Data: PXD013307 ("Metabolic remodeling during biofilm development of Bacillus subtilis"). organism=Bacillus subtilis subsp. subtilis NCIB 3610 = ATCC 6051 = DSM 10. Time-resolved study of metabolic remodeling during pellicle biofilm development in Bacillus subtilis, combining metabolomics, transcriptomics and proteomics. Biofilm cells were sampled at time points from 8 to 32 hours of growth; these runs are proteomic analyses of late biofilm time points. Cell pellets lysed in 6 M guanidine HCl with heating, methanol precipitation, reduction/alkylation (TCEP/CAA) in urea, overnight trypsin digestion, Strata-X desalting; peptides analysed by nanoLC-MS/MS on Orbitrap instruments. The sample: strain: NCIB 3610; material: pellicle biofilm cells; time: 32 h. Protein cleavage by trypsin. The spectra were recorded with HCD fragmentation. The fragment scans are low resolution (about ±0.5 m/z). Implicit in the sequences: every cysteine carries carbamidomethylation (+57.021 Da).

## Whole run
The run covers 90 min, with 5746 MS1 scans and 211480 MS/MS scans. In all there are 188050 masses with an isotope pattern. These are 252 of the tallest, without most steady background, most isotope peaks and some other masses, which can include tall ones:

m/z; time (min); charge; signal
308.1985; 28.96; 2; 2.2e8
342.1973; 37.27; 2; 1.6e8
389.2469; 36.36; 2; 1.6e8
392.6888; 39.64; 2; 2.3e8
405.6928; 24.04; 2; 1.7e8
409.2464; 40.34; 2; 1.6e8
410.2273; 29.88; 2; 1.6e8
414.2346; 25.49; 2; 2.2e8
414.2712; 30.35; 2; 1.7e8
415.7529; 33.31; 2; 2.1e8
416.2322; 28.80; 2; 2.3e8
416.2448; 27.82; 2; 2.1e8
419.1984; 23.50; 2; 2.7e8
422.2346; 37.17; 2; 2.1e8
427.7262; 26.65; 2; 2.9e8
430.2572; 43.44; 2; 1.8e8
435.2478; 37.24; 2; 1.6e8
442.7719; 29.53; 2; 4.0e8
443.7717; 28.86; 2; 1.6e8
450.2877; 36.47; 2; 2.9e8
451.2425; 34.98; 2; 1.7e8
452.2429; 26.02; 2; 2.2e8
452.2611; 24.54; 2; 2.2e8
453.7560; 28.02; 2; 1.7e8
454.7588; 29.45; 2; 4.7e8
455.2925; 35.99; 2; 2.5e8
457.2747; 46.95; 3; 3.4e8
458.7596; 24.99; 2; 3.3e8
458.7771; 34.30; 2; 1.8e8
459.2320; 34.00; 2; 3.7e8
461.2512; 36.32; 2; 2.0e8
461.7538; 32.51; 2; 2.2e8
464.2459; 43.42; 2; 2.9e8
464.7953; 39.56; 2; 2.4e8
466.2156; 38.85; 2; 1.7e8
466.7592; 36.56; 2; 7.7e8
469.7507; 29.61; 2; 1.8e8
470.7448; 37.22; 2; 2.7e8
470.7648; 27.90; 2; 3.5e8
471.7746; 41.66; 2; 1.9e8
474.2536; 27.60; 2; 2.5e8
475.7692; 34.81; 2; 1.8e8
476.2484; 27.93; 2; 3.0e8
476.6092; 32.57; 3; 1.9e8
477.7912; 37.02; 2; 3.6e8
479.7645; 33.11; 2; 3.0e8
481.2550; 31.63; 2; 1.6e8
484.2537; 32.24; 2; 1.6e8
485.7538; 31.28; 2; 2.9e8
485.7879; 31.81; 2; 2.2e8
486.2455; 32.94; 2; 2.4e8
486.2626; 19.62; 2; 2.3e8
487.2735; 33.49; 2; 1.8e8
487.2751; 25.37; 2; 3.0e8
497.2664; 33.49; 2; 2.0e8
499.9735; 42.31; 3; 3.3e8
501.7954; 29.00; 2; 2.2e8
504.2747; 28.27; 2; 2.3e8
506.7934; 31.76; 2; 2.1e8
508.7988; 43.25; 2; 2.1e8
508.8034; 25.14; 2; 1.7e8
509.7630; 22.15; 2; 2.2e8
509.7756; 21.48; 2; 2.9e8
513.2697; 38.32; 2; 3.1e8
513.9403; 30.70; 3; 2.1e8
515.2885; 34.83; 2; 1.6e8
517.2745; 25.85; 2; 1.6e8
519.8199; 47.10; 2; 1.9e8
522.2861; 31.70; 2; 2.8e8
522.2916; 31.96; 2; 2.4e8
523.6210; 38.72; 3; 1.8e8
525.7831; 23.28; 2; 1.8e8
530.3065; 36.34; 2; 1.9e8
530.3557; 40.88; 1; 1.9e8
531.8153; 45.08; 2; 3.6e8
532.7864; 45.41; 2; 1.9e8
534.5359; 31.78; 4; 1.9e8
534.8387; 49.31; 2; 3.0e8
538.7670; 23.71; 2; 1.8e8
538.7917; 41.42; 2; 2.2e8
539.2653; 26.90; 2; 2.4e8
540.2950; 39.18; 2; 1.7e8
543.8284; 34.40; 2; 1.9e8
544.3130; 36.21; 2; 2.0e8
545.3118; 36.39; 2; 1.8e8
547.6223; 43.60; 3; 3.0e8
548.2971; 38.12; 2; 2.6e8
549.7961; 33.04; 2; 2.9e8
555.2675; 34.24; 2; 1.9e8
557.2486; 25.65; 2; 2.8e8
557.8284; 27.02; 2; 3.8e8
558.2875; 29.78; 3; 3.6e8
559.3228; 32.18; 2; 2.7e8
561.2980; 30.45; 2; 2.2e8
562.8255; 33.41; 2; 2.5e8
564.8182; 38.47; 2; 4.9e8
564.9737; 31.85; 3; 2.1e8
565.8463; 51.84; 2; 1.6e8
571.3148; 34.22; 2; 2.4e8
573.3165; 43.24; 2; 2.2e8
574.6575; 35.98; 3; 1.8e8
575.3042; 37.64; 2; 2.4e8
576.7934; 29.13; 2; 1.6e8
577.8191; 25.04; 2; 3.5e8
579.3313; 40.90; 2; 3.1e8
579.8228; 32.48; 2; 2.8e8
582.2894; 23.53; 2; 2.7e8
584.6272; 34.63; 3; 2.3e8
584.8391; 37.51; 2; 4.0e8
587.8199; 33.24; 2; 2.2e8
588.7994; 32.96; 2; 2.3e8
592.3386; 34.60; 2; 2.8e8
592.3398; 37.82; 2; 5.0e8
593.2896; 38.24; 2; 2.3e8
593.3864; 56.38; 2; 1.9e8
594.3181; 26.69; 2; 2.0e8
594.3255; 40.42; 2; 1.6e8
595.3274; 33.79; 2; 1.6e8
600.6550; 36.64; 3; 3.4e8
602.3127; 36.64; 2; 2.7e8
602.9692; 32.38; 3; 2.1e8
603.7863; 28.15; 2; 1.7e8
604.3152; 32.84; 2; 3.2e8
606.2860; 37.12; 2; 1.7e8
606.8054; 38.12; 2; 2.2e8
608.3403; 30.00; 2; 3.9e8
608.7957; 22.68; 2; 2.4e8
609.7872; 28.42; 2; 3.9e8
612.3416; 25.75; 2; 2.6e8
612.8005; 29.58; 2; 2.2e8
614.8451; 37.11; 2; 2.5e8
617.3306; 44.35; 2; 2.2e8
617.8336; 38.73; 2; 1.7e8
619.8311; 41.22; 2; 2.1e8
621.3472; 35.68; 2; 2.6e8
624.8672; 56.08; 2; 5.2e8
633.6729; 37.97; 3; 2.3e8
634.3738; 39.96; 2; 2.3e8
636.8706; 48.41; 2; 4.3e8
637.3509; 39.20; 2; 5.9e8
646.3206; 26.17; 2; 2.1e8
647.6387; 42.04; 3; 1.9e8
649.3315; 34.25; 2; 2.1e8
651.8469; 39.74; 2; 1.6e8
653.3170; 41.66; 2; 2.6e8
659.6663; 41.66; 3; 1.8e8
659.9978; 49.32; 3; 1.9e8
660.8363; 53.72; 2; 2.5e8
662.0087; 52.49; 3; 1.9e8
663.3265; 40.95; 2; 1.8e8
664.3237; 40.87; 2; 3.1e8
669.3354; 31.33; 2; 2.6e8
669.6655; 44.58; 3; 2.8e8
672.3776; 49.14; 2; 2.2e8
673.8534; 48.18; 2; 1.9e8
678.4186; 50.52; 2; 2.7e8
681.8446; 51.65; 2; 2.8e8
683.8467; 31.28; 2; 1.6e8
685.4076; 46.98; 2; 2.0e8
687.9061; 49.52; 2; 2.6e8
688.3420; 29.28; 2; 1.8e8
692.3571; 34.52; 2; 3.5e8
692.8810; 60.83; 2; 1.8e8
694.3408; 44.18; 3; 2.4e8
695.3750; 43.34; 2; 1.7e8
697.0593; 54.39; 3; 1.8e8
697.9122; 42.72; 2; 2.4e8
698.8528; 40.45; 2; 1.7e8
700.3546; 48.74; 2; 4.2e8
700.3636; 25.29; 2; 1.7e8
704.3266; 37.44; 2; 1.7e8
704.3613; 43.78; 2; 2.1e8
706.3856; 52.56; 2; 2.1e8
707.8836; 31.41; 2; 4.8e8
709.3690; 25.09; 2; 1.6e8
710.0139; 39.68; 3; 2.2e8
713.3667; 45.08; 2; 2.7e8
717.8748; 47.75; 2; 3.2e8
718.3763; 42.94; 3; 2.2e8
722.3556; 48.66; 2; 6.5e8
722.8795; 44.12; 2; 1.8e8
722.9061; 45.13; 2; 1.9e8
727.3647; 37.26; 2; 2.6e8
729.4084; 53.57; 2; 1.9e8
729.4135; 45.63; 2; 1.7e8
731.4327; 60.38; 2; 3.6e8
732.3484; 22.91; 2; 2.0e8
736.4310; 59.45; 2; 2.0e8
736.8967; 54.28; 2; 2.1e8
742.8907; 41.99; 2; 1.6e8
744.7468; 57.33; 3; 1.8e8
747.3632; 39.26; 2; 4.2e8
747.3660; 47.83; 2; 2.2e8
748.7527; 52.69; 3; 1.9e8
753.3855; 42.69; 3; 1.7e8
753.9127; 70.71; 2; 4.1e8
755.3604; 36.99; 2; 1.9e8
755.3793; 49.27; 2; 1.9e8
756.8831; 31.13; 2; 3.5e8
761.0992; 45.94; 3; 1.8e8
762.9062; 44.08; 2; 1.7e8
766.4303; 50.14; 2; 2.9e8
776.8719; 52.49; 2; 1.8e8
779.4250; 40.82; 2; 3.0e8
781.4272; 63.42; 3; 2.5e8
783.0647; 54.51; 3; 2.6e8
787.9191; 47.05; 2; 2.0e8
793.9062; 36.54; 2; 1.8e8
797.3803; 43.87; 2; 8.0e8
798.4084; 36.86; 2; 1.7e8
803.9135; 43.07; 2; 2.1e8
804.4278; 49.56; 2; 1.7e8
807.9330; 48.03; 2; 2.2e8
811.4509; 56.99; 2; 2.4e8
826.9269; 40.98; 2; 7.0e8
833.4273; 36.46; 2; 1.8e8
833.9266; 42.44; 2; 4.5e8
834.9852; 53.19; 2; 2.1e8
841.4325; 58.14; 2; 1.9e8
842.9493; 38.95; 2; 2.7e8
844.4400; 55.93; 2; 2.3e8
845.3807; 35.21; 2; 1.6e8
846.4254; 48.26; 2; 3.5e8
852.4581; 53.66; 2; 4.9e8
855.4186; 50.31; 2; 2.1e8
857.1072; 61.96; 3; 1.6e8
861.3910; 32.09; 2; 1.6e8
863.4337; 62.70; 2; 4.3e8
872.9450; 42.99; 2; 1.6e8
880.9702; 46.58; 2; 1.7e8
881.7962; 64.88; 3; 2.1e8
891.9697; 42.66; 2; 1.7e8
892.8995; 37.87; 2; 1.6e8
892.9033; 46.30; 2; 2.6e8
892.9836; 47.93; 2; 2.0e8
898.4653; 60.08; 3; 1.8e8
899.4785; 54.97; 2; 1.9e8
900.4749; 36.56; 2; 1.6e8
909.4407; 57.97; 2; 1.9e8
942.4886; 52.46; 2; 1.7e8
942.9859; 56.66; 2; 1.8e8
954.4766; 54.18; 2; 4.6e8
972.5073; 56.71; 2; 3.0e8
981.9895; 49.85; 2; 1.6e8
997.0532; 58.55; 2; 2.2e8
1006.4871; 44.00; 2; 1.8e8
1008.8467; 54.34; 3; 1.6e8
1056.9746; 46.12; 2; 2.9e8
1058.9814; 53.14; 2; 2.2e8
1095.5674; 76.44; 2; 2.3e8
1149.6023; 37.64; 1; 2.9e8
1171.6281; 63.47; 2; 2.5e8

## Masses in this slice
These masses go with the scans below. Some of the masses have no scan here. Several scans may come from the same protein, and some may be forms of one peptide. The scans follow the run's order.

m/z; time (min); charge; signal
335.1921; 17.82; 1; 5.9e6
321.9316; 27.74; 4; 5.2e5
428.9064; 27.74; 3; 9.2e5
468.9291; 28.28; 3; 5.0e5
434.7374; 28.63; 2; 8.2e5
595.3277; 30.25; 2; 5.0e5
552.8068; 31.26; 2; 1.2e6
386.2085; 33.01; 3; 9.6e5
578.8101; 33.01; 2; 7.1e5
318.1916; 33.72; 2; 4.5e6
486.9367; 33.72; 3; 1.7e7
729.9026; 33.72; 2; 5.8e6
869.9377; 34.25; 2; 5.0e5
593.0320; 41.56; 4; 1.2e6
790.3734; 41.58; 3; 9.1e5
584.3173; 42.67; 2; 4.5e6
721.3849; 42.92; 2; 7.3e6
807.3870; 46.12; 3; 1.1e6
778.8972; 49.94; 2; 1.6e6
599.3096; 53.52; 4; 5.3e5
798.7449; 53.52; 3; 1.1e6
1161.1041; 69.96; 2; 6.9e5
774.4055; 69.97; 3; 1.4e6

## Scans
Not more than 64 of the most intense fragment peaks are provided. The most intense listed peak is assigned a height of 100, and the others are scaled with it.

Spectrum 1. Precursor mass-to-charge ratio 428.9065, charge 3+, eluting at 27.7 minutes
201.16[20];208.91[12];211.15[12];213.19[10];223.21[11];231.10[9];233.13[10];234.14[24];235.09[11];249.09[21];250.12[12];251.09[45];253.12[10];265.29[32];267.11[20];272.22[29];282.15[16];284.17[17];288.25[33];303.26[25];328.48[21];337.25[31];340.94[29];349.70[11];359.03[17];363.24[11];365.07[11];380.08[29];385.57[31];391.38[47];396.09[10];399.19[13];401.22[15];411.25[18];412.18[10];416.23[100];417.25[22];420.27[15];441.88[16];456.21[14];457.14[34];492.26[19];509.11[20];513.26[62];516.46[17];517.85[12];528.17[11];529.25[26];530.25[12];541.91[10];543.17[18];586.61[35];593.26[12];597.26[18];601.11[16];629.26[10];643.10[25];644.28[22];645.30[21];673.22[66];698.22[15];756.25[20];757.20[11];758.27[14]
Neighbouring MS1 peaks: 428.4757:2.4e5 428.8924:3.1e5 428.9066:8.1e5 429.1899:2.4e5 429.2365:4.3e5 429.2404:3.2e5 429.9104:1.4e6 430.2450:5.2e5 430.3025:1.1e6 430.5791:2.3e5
Likeliest peptide: IHEFNDIIRK
Conf.: high
Peak assignments: y2 (303.26) | y3 (416.23) | y4 (529.25) | y4 2+ (265.29) | y8 2+ (517.85) | y9 2+ (586.61) | y9 3+ (391.38) | b2 (251.09) | b3 (380.08) | b6 (756.25) | y3-NH3 (399.19) | y3 isotope (417.25) | y4 isotope (530.25) | b6 isotope (757.20)

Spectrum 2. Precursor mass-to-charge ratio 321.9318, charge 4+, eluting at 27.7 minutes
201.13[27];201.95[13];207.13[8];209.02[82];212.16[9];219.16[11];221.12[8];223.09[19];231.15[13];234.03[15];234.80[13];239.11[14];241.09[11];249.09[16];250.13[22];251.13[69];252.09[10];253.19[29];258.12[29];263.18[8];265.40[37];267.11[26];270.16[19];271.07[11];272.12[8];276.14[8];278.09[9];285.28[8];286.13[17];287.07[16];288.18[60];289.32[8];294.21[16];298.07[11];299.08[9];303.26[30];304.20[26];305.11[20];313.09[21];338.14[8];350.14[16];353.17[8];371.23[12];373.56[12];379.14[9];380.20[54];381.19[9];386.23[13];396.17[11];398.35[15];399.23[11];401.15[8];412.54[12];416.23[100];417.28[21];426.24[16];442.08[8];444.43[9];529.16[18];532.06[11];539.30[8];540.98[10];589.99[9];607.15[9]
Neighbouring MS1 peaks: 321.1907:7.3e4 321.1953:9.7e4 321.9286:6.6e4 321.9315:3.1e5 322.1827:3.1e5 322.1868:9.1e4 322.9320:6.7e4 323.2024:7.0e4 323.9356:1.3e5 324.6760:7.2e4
Same neutral mass as scan 1, in a different charge state and at about the same time. Shared peaks include that scan's b2, y2, y3 and y4 2+.
Likeliest peptide: IHEFNDIIRK
Conf.: fairly high
Peak assignments: y2 (303.26) | y3 (416.23) | y4 2+ (265.40) | b2 (251.13) | a2 (223.09) | b3 or y6 2+ (380.20) | y3 isotope (417.28)

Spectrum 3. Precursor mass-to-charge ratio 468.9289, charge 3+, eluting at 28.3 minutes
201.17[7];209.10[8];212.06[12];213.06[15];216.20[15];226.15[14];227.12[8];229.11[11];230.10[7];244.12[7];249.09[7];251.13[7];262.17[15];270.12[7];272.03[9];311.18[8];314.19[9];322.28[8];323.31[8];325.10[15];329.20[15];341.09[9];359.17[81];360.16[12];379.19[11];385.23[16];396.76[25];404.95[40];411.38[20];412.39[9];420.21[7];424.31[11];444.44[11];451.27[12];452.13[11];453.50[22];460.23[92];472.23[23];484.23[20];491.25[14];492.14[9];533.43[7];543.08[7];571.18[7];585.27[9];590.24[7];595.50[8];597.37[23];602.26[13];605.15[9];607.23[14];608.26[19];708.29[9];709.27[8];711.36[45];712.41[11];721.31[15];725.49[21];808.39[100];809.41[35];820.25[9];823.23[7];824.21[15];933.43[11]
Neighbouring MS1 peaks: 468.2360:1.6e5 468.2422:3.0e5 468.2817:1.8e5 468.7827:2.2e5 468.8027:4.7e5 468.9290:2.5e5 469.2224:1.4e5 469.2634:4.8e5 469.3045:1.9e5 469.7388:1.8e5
Likeliest peptide: SKKPTDYLIPDK
Conf.: fairly high
Peak assignments: y2 (262.17) | y3 (359.17) | y4 (472.23) | y5 (585.27) | y10 2+ (595.50) | b2 (216.20) | b6 2+ (329.20) | b7 (820.25) | b8 (933.43) | y2-H2O (244.12) | y3-H2O (341.09) | y3 isotope (360.16)

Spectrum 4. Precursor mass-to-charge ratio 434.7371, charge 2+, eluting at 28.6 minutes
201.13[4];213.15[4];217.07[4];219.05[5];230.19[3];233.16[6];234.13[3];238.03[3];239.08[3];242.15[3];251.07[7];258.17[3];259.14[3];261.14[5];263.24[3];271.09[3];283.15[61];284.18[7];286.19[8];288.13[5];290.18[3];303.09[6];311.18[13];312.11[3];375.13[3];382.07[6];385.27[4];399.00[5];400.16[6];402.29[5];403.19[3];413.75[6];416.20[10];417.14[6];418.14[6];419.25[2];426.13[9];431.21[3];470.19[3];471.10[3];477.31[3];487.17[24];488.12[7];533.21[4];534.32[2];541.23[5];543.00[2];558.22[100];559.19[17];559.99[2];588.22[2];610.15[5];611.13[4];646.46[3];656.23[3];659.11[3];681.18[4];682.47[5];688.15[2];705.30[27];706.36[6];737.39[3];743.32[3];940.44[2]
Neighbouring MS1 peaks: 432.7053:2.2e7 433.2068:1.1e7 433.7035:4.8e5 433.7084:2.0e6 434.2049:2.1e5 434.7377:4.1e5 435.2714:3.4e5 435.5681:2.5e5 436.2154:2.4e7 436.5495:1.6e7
Likeliest peptide: YFAAIQR
Conf.: high
Peak assignments: y2 (303.09) | y3 (416.20) | y4 (487.17) | y5 (558.22) | y6 (705.30) | b2 (311.18) | b3 (382.07) | y4-NH3 (470.19) | y5-NH3 (541.23) | a2 (283.15) | y4 isotope (488.12) | y5 isotope (559.19) | y6 isotope (706.36)

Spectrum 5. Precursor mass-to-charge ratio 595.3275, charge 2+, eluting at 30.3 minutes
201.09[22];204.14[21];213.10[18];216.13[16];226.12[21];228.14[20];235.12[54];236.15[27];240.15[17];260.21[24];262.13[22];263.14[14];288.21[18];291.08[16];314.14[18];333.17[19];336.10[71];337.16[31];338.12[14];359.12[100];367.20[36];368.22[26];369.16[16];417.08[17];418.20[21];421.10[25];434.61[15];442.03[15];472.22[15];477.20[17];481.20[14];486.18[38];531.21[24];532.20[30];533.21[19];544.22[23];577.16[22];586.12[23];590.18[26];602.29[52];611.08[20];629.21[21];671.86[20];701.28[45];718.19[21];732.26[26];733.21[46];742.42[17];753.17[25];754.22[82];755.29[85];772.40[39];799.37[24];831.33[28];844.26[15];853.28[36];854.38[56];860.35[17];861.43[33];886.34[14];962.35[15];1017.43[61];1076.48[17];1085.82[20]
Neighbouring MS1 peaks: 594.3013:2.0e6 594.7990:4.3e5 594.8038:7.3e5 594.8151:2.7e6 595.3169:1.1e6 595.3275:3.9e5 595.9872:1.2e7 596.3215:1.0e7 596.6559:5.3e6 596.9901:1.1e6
Likeliest peptide: KPTDYLIPDK
Conf.: low
Peak assignments: y2 (262.13) | y3 (359.12) | y4 (472.22) | b2 (226.12) | b4 (442.03) | b6 (718.19) | b7 (831.33)

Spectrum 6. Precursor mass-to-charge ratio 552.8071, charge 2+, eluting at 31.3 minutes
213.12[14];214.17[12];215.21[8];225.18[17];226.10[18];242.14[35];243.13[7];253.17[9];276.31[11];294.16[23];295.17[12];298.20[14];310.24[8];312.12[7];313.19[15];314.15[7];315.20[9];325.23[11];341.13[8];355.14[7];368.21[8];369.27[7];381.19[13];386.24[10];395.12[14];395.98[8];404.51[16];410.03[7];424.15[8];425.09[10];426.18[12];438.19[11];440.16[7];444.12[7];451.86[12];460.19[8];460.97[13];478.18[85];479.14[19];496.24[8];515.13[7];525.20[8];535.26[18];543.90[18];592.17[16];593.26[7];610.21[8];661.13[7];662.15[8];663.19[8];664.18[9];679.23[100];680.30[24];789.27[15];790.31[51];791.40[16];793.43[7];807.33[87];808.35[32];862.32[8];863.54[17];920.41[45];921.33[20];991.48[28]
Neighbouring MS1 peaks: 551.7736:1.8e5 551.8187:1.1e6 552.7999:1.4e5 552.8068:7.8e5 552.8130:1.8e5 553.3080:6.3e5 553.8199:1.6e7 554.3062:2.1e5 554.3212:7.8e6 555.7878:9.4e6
Likeliest peptide: LAIQSNPSFK
Conf.: high
Peak assignments: y2 (294.16) | y3 (381.19) | y4 (478.18) | y5 (592.17) | y6 (679.23) | y7 (807.33) | y8 (920.41) | y8 2+ (460.97) | y9 (991.48) | b3 (298.20) | b4 (426.18) | y4-H2O (460.19) | y7-NH3 (790.31) | b6-NH3 (610.21) | b8-H2O (793.43) | precursor-H2O 2+ (543.90) | y4 isotope (479.14) | y5 isotope (593.26) | y6 isotope (680.30) | y7-NH3 isotope (791.40) | y7 isotope (808.35) | y8 isotope (921.33)

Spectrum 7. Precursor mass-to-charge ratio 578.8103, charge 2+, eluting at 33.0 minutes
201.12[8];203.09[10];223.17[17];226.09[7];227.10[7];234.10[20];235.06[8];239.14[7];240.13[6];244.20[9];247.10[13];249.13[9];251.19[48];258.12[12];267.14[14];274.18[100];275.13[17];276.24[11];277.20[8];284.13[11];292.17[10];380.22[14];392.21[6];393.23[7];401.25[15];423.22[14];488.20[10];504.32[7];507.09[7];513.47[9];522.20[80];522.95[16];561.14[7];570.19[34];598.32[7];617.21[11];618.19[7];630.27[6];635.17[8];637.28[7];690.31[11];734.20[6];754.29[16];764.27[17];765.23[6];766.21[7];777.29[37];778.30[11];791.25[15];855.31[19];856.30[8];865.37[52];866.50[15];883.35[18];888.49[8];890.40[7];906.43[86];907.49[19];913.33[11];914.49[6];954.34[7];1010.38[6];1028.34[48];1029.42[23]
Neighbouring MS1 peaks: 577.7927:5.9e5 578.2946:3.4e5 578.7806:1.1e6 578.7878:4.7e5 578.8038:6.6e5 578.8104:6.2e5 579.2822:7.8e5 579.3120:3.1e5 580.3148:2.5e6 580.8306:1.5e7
Against scan 1, this peptide measures about 128.09 Da lighter. The peaks in common include scan 1's b2 and b3. Shifted by that mass, divided by the ion's charge: scan 1's y4 to 401.25 (y3 here), y9 2+ to 522.20 (y8 2+ here).
Likeliest peptide: IHEFNDIIR
Conf.: high
Peak assignments: y3 (401.25) | y5 (630.27) | y6 (777.29) | y7 (906.43) | y8 2+ (522.20) | b2 (251.19) | b3 (380.22) | y7-H2O (888.49) | a2 (223.17) | precursor-H2O 2+ (570.19) | y6 isotope (778.30) | y7 isotope (907.49)

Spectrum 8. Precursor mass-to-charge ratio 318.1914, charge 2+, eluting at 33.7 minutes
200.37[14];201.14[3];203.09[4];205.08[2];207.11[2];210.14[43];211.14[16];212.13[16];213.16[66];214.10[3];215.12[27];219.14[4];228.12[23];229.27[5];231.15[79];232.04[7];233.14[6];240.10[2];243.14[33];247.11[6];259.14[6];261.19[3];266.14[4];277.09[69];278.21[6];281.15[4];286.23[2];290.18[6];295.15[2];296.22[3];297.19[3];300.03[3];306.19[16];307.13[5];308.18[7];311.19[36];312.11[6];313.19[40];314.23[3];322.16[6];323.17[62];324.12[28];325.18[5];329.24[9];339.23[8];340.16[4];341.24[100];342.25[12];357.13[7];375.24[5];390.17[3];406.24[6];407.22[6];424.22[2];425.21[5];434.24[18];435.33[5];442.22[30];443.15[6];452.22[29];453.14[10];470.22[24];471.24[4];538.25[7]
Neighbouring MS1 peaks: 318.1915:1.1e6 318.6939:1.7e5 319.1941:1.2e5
Likeliest peptide: no reliable match

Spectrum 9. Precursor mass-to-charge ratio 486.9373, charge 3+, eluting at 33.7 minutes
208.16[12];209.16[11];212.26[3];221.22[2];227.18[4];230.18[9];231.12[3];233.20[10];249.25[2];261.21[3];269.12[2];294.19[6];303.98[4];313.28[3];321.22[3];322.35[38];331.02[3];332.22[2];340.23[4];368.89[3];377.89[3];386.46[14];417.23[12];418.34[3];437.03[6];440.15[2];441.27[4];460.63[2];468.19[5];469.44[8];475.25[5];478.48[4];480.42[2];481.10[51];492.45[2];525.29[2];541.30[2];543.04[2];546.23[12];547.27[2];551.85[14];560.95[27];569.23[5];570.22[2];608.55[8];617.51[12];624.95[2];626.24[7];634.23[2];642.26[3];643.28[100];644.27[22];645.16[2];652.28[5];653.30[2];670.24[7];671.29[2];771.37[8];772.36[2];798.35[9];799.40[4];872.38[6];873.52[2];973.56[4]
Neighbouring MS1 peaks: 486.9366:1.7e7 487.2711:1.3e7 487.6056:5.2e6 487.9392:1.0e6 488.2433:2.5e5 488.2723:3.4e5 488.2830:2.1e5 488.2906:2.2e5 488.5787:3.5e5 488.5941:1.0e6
Likeliest peptide: QPLFTTKPELER
Conf.: high
Peak assignments: y3 (417.23) | y4 (546.23) | y5 (643.28) | y5 2+ (322.35) | y6 (771.37) | y6 2+ (386.46) | y7 (872.38) | y8 (973.56) | y9 2+ (560.95) | y10 2+ (617.51) | y5-NH3 (626.24) | y9-H2O 2+ (551.85) | b3-H2O (321.22) | b4-H2O (468.19) | b7-H2O (798.35) | precursor-H2O 3+ (481.10) | y3 isotope (418.34) | y4 isotope (547.27) | y5 isotope (644.27) | y6 isotope (772.36) | y7 isotope (873.52)

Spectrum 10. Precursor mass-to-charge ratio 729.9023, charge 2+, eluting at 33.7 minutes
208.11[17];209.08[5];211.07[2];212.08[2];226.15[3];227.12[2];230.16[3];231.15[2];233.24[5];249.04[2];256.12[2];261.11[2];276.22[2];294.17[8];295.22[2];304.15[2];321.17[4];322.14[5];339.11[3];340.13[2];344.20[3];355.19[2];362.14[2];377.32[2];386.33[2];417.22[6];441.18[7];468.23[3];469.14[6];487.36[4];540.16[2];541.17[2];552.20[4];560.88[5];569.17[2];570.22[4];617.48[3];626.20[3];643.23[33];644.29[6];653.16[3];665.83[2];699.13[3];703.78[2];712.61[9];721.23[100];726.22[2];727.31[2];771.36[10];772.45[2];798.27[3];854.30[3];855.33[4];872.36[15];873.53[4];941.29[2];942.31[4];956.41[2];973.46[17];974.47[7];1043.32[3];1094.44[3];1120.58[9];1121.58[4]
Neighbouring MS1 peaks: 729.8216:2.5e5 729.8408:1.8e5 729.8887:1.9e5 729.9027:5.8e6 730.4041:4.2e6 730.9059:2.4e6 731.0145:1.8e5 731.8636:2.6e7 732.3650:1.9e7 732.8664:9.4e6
Same neutral mass as scan 9, at another charge and at about the same time. The peaks in common include scan 9's y3, y5, y6, y7, y8, y9 2+ and y10 2+.
Likeliest peptide: QPLFTTKPELER
Conf.: high
Peak assignments: y2 (304.15) | y3 (417.22) | y5 (643.23) | y6 (771.36) | y7 (872.36) | y8 (973.46) | y8 2+ (487.36) | y9 (1120.58) | y9 2+ (560.88) | y10 2+ (617.48) | y11 2+ (665.83) | b2 (226.15) | b3 (339.11) | y5-NH3 (626.20) | y7-NH3 (855.33) | b2-H2O (208.11) | b3-H2O (321.17) | b3-NH3 (322.14) | b4-H2O (468.23) | b4-NH3 (469.14) | b5-NH3 (570.22) | precursor-H2O 2+ (721.23) | y5 isotope (644.29) | y6 isotope (772.45) | y7 isotope (873.53) | y8 isotope (974.47) | y9 isotope (1121.58)

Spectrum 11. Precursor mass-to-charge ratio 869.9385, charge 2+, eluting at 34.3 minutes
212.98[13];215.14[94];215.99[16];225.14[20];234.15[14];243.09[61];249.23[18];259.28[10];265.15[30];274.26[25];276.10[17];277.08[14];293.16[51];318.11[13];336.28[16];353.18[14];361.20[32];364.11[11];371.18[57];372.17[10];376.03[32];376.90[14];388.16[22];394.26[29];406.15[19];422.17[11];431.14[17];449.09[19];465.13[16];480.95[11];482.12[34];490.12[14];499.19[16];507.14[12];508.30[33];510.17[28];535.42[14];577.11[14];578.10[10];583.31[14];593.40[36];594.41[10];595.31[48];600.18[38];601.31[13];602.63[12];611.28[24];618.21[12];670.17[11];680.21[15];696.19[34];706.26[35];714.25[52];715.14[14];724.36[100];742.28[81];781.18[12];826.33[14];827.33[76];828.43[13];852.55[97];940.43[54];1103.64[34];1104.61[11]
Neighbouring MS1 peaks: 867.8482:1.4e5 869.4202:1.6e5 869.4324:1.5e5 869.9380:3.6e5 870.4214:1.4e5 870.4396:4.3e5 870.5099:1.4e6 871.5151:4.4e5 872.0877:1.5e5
Likeliest peptide: EIYETYIINTQHSK
Conf.: high
Peak assignments: y2 (234.15) | y3 (371.18) | y4 (499.19) | y5 (600.18) | y6 (714.25) | y7 (827.33) | y8 (940.43) | y9 (1103.64) | b2 (243.09) | b3 (406.15) | b3-H2O (388.16) | b5-H2O (618.21) | b6-H2O (781.18) | a2 (215.14) | a4 (507.14) | y3 isotope (372.17) | y5 isotope (601.31) | y6 isotope (715.14) | y7 isotope (828.43) | y9 isotope (1104.61)

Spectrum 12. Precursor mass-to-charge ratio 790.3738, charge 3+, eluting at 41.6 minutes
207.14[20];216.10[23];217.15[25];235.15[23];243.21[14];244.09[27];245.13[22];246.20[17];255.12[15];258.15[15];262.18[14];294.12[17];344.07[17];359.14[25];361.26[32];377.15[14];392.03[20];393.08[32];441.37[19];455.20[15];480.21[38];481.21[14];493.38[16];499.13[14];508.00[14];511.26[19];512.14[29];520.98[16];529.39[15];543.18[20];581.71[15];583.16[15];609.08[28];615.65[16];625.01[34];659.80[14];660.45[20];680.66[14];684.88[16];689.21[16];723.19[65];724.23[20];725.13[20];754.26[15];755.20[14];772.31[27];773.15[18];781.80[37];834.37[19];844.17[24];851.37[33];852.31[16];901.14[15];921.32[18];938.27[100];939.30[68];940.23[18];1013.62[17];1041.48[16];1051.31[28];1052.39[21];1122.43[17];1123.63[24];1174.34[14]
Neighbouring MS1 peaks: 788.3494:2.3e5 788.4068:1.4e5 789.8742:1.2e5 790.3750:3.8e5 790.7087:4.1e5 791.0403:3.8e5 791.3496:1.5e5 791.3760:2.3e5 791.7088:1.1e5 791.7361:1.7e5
Likeliest peptide: MKNEMHLEFSALSQNESFAR
Conf.: high
Peak assignments: y3 (393.08) | y4 (480.21) | y5 (609.08) | y6 (723.19) | y7 (851.37) | y8 (938.27) | y9 (1051.31) | y10 (1122.43) | y8-NH3 (921.32) | b6-NH3 (754.26) | b11 2+ or b17 3+ (659.80) | y4 isotope (481.21) | y6 isotope (724.23) | y7 isotope (852.31) | y8 isotope (939.30) | y9 isotope (1052.39)

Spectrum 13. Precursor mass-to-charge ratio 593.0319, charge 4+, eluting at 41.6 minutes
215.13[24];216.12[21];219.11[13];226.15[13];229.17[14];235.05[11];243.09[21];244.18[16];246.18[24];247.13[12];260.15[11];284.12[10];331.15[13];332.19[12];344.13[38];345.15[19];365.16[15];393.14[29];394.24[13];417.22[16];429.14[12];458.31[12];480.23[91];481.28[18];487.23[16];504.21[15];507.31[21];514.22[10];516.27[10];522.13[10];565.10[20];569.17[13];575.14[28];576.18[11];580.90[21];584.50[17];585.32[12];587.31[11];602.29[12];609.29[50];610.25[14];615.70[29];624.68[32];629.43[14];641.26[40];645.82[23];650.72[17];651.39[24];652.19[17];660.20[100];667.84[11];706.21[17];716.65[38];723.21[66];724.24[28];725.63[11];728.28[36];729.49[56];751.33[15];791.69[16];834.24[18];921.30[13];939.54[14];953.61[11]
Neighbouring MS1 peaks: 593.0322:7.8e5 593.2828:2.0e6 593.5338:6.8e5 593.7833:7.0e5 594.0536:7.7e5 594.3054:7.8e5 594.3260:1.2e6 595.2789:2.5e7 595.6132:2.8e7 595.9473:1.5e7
The same neutral mass as scan 12, at another charge and at about the same time. Recurring here: scan 12's y3, y4, y5 and y6.
Likeliest peptide: MKNEMHLEFSALSQNESFAR
Conf.: high
Peak assignments: y2 (246.18) | y3 (393.14) | y4 (480.23) | y5 (609.29) | y6 (723.21) | b2 (260.15) | b9 2+ (580.90) | b10 2+ (624.68) | b12 2+ (716.65) | y4 isotope (481.28) | y5 isotope (610.25) | y6 isotope (724.24)

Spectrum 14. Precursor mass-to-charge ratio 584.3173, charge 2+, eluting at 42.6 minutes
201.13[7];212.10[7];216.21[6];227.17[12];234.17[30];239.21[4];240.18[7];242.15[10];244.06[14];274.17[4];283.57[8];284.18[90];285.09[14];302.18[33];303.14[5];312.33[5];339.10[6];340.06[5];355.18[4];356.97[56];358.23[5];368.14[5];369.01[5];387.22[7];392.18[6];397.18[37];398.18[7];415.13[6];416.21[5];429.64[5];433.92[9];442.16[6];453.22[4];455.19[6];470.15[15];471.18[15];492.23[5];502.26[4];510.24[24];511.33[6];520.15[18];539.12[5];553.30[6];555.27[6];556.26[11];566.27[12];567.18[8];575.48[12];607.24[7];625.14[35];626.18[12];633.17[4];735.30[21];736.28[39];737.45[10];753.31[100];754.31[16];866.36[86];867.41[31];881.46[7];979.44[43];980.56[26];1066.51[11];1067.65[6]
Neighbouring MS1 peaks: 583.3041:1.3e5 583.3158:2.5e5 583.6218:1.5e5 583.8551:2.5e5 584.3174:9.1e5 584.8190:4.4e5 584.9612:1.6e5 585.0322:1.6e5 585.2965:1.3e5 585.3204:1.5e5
Likeliest peptide: TSLIQDLYSK
Conf.: high
Peak assignments: y2 (234.17) | y3 (397.18) | y4 (510.24) | y5 (625.14) | y6 (753.31) | y7 (866.36) | y7 2+ (433.92) | y8 (979.44) | y9 (1066.51) | b3 (302.18) | b4 (415.13) | y2-H2O (216.21) | y4-H2O (492.23) | y5-H2O (607.24) | y6-H2O (735.30) | b3-H2O (284.18) | a3 (274.17) | a4 (387.22) | precursor-H2O 2+ (575.48) | y3 isotope (398.18) | y4 isotope (511.33) | y5 isotope (626.18) | y7 isotope (867.41) | y8 isotope (980.56) | y9 isotope (1067.65)

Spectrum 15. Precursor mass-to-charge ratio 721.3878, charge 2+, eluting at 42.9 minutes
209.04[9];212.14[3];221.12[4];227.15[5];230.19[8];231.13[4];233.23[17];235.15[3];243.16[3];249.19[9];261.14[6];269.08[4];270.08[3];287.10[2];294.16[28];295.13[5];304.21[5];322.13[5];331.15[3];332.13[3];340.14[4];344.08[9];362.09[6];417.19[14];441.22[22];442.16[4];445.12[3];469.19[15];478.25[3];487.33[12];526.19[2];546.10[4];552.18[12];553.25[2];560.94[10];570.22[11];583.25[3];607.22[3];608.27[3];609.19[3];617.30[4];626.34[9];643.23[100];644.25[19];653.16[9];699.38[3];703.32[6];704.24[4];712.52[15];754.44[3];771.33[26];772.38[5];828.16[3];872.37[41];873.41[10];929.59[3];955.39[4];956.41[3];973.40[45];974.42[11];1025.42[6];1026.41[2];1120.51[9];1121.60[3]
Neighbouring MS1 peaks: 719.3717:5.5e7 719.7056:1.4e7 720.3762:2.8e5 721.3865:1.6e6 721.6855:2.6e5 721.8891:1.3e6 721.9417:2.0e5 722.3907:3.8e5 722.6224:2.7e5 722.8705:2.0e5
Relative to scan 10, the neutral mass is about 17.03 Da lighter. Recurring here: that scan's y3, y5, y6, y7, y8, y8 2+, y9 and y10 2+. Moved by the same mass: scan 10's b2 to 209.04, b3 to 322.13.
Likeliest peptide: (pyro)-QPLFTTKPELER
Conf.: high
Peak assignments: y3 (417.19) | y4 (546.10) | y5 (643.23) | y6 (771.33) | y7 (872.37) | y8 (973.40) | y8 2+ (487.33) | y9 (1120.51) | y10 2+ (617.30) | b2 (209.04) | b3 (322.13) | b4 (469.19) | b5 (570.22) | b9 (1025.42) | y2-NH3 (287.10) | y8-H2O (955.39) | b5-H2O (552.18) | b6-H2O (653.16) | a3 (294.16) | a4 (441.22) | y9 2+ or b10-H2O 2+ (560.94) | precursor-H2O 2+ (712.52) | y5 isotope (644.25) | y6 isotope (772.38) | y7 isotope (873.41) | y8 isotope (974.42) | b9 isotope (1026.41)

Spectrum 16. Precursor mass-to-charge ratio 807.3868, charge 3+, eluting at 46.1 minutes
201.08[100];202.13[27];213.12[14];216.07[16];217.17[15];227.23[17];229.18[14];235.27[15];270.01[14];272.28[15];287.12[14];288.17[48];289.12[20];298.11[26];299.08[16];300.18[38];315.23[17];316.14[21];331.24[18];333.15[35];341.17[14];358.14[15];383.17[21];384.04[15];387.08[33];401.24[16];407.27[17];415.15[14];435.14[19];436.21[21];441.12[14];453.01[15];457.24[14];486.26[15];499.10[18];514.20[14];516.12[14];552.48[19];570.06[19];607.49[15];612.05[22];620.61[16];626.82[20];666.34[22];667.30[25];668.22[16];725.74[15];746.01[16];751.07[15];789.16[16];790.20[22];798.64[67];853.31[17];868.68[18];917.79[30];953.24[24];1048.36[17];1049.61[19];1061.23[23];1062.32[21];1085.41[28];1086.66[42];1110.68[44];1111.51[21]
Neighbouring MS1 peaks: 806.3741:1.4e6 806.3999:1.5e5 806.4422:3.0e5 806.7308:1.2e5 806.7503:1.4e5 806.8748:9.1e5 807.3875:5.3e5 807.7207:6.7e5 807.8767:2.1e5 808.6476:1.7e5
Likeliest peptide: TVVSEAVTNAIIHGYEENCEGK
Conf.: fairly high
Peak assignments: y3 (333.15) | y9 (1085.41) | y17 2+ (953.24) | y19 2+ (1061.23) | y20 2+ (1110.68) | b2 (201.08) | b3 (300.18) | b4 (387.08) | y3-NH3 (316.14)

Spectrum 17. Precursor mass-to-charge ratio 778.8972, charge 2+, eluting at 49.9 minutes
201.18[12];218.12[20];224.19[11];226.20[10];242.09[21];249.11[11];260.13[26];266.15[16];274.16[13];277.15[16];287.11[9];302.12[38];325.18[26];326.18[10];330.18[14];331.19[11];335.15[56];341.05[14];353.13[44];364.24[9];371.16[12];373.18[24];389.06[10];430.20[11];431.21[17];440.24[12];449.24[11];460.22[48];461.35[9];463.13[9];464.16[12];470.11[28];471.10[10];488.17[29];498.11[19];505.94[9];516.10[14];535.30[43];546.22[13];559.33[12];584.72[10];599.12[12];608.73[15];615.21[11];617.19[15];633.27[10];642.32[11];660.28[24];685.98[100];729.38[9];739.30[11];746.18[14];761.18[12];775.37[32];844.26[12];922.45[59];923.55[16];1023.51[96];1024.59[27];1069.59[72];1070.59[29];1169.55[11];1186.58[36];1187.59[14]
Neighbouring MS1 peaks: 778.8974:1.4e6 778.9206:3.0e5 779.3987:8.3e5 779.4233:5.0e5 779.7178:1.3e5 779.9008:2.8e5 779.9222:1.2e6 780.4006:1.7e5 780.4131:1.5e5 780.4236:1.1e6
Likeliest peptide: EGPSYTFDTVSLLK
Conf.: high
Peak assignments: y2 (260.13) | y3 (373.18) | y4 (460.22) | y5 (559.33) | y6 (660.28) | y7 (775.37) | y8 (922.45) | y9 (1023.51) | y10 (1186.58) | y12 2+ (685.98) | b4 (371.16) | y2-H2O (242.09) | y6-H2O (642.32) | y10-NH3 (1169.55) | b4-H2O (353.13) | b5-H2O (516.10) | b6-H2O (617.19) | y4 isotope (461.35) | y8 isotope (923.55) | y9 isotope (1024.59) | y10 isotope (1187.59)

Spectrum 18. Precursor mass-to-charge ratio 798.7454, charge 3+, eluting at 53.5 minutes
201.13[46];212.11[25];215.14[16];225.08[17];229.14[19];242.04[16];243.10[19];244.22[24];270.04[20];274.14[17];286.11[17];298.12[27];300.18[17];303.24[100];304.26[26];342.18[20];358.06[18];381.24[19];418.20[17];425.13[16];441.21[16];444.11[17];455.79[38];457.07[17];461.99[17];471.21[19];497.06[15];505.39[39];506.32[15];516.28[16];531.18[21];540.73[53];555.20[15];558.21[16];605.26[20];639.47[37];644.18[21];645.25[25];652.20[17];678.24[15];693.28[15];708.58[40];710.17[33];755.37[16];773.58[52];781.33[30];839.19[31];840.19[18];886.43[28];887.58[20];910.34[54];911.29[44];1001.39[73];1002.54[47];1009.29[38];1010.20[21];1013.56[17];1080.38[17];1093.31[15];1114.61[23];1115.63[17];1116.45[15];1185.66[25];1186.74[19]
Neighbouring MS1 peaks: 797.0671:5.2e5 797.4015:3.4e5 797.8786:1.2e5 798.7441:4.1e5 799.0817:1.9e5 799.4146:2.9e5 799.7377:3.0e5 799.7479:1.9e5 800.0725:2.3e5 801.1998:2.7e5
Likeliest peptide: SLAHDDAEAVAEAIDLELLDKR
Conf.: high
Peak assignments: y2 (303.24) | y3 (418.20) | y4 (531.18) | y5 (644.18) | y6 (773.58) | y7 (886.43) | y8 (1001.39) | y9 (1114.61) | y10 (1185.66) | y19 3+ (708.58) | b2 (201.13) | b6 (639.47) | b7 (710.17) | b8 (839.19) | b9 (910.34) | b9 2+ (455.79) | b10 (1009.29) | b10 2+ (505.39) | b11 (1080.38) | b11 2+ (540.73) | b12 2+ (605.26) | y2-NH3 (286.11) | a3 (244.22) | b8 isotope (840.19) | y7 isotope (887.58) | y8 isotope (1002.54) | b10 isotope (1010.20) | y9 isotope (1115.63) | y10 isotope (1186.74)

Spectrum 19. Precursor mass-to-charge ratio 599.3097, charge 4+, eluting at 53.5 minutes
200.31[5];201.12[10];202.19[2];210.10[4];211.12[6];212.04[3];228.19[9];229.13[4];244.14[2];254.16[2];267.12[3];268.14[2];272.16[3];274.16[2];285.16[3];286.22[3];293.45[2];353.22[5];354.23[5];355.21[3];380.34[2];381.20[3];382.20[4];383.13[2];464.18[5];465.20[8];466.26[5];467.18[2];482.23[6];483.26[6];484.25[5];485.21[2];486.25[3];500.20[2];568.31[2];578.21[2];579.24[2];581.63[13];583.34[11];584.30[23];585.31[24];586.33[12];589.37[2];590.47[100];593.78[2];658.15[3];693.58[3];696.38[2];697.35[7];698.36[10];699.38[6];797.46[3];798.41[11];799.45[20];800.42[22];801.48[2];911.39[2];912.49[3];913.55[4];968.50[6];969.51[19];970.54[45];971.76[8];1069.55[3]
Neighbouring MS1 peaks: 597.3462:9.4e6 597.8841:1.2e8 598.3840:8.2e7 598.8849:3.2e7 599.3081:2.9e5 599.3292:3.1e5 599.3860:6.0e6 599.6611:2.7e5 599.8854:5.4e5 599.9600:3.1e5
Likeliest peptide: SLAHDDAEAVAEAIDLELLDKR
Conf.: fairly high
Peak assignments: y12 2+ (693.58) | b2 (201.12) | b3 (272.16) | b14 2+ (697.35) | b3-H2O (254.16) | a3 (244.14)

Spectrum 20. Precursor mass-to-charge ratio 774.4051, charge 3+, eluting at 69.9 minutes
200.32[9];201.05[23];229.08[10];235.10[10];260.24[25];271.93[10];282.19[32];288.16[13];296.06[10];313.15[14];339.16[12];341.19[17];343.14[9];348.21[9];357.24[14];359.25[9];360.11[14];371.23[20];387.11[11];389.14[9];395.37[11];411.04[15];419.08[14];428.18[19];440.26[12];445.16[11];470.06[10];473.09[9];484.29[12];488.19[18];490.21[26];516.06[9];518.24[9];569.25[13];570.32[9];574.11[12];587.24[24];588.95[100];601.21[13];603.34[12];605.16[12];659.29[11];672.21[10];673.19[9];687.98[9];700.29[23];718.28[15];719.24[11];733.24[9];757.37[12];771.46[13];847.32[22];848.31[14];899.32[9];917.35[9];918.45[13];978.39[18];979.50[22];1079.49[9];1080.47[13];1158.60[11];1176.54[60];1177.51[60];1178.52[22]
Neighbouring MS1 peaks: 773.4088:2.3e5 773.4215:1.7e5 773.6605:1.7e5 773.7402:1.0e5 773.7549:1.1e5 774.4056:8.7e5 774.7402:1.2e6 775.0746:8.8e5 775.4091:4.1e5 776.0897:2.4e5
Likeliest peptide: VTVASFIAQLDPTMDELTEIK
Conf.: high
Peak assignments: y2 (260.24) | y3 (389.14) | y4 (490.21) | y5 (603.34) | y7 (847.32) | y8 (978.39) | y9 (1079.49) | y10 (1176.54) | y10 2+ (588.95) | b2 (201.05) | b7 (718.28) | b9 (917.35) | b13 2+ (672.21) | b3-H2O (282.19) | b6-H2O (587.24) | b7-H2O (700.29) | a4 (343.14) | b4 or y3-H2O (371.23) | y7 isotope (848.31)

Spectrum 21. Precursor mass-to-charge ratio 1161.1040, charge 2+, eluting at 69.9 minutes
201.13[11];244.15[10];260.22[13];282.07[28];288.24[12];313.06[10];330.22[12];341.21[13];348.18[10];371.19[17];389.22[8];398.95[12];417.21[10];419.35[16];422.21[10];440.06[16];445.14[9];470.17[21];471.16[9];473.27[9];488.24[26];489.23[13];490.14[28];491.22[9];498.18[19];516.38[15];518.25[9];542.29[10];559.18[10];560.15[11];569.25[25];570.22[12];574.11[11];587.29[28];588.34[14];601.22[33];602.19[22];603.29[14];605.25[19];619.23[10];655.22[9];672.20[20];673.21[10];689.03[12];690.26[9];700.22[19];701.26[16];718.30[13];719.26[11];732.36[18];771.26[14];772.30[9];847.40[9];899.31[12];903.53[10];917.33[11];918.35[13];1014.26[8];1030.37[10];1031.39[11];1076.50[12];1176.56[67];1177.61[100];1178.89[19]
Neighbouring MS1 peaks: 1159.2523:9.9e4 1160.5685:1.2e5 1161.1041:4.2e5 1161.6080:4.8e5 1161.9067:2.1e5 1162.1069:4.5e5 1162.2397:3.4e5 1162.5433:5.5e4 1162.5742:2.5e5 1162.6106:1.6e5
The same neutral mass as scan 20, in a different charge state and at about the same time. Shared peaks include that scan's b7, b9, y2, y3, y4, y5, y7 and y10.
Likeliest peptide: VTVASFIAQLDPTMDELTEIK
Conf.: high
Peak assignments: y2 (260.22) | y3 (389.22) | y4 (490.14) | y5 (603.29) | y6 (732.36) | y7 (847.40) | y10 (1176.56) | b2 (201.13) | b4 (371.19) | b6 (605.25) | b7 (718.30) | b9 (917.33) | b3-H2O (282.07) | b6-H2O (587.29) | y4 isotope (491.22) | b6-H2O isotope (588.34)

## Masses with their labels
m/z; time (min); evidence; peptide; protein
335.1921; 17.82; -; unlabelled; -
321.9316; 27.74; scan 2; IHEFNDIIRK; yrhF
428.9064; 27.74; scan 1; IHEFNDIIRK; yrhF
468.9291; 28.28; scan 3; SKKPTDYLIPDK; nadD
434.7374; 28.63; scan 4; YFAAIQR; yoyC
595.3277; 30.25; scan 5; KPTDYLIPDK (only a guess); nadD, if the peptide is right
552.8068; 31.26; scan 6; LAIQSNPSFK; nadD
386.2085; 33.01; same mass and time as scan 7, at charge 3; IHEFNDIIR; yrhF
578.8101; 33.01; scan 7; IHEFNDIIR; yrhF
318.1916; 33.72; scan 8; unlabelled; -
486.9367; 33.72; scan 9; QPLFTTKPELER; spoIIAB
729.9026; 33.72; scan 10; QPLFTTKPELER; spoIIAB
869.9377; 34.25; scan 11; EIYETYIINTQHSK; yurQ
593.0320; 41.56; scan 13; MKNEMHLEFSALSQNESFAR; spoIIAB
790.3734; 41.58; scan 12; MKNEMHLEFSALSQNESFAR; spoIIAB
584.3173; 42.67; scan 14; TSLIQDLYSK; yrhF
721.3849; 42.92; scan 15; (pyro)-QPLFTTKPELER; spoIIAB
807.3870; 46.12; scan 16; TVVSEAVTNAIIHGYEENCEGK; spoIIAB
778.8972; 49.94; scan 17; EGPSYTFDTVSLLK; nadD
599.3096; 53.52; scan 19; SLAHDDAEAVAEAIDLELLDKR; yoyC
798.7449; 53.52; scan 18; SLAHDDAEAVAEAIDLELLDKR; yoyC
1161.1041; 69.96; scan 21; VTVASFIAQLDPTMDELTEIK; spoIIAB
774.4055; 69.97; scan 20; VTVASFIAQLDPTMDELTEIK; spoIIAB

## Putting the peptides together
- Scans 1, 2, 7 and 14: 3 peptides of Uncharacterized protein YrhF (yrhF, O05398). These scans cover residues 5-14 and 66-75 of its 122 residues.
- Scans 3, 6 and 17: 3 peptides of Nicotinate-nucleotide adenylyltransferase (nadD, P54455). These scans cover residues 62-71, 80-93 and 165-176 of its 189 residues. Scan 5 may belong here too.
- Scans 4, 18 and 19: 2 peptides of Uncharacterized protein YoyC (yoyC, O68260). These scans cover residues 19-40 and 53-59 of its 92 residues.
- Scans 9, 10, 12, 13, 15, 16, 20 and 21: 4 peptides of Anti-sigma F factor (spoIIAB, P10728). These scans cover residues 1-63 and 94-105 of its 146 residues.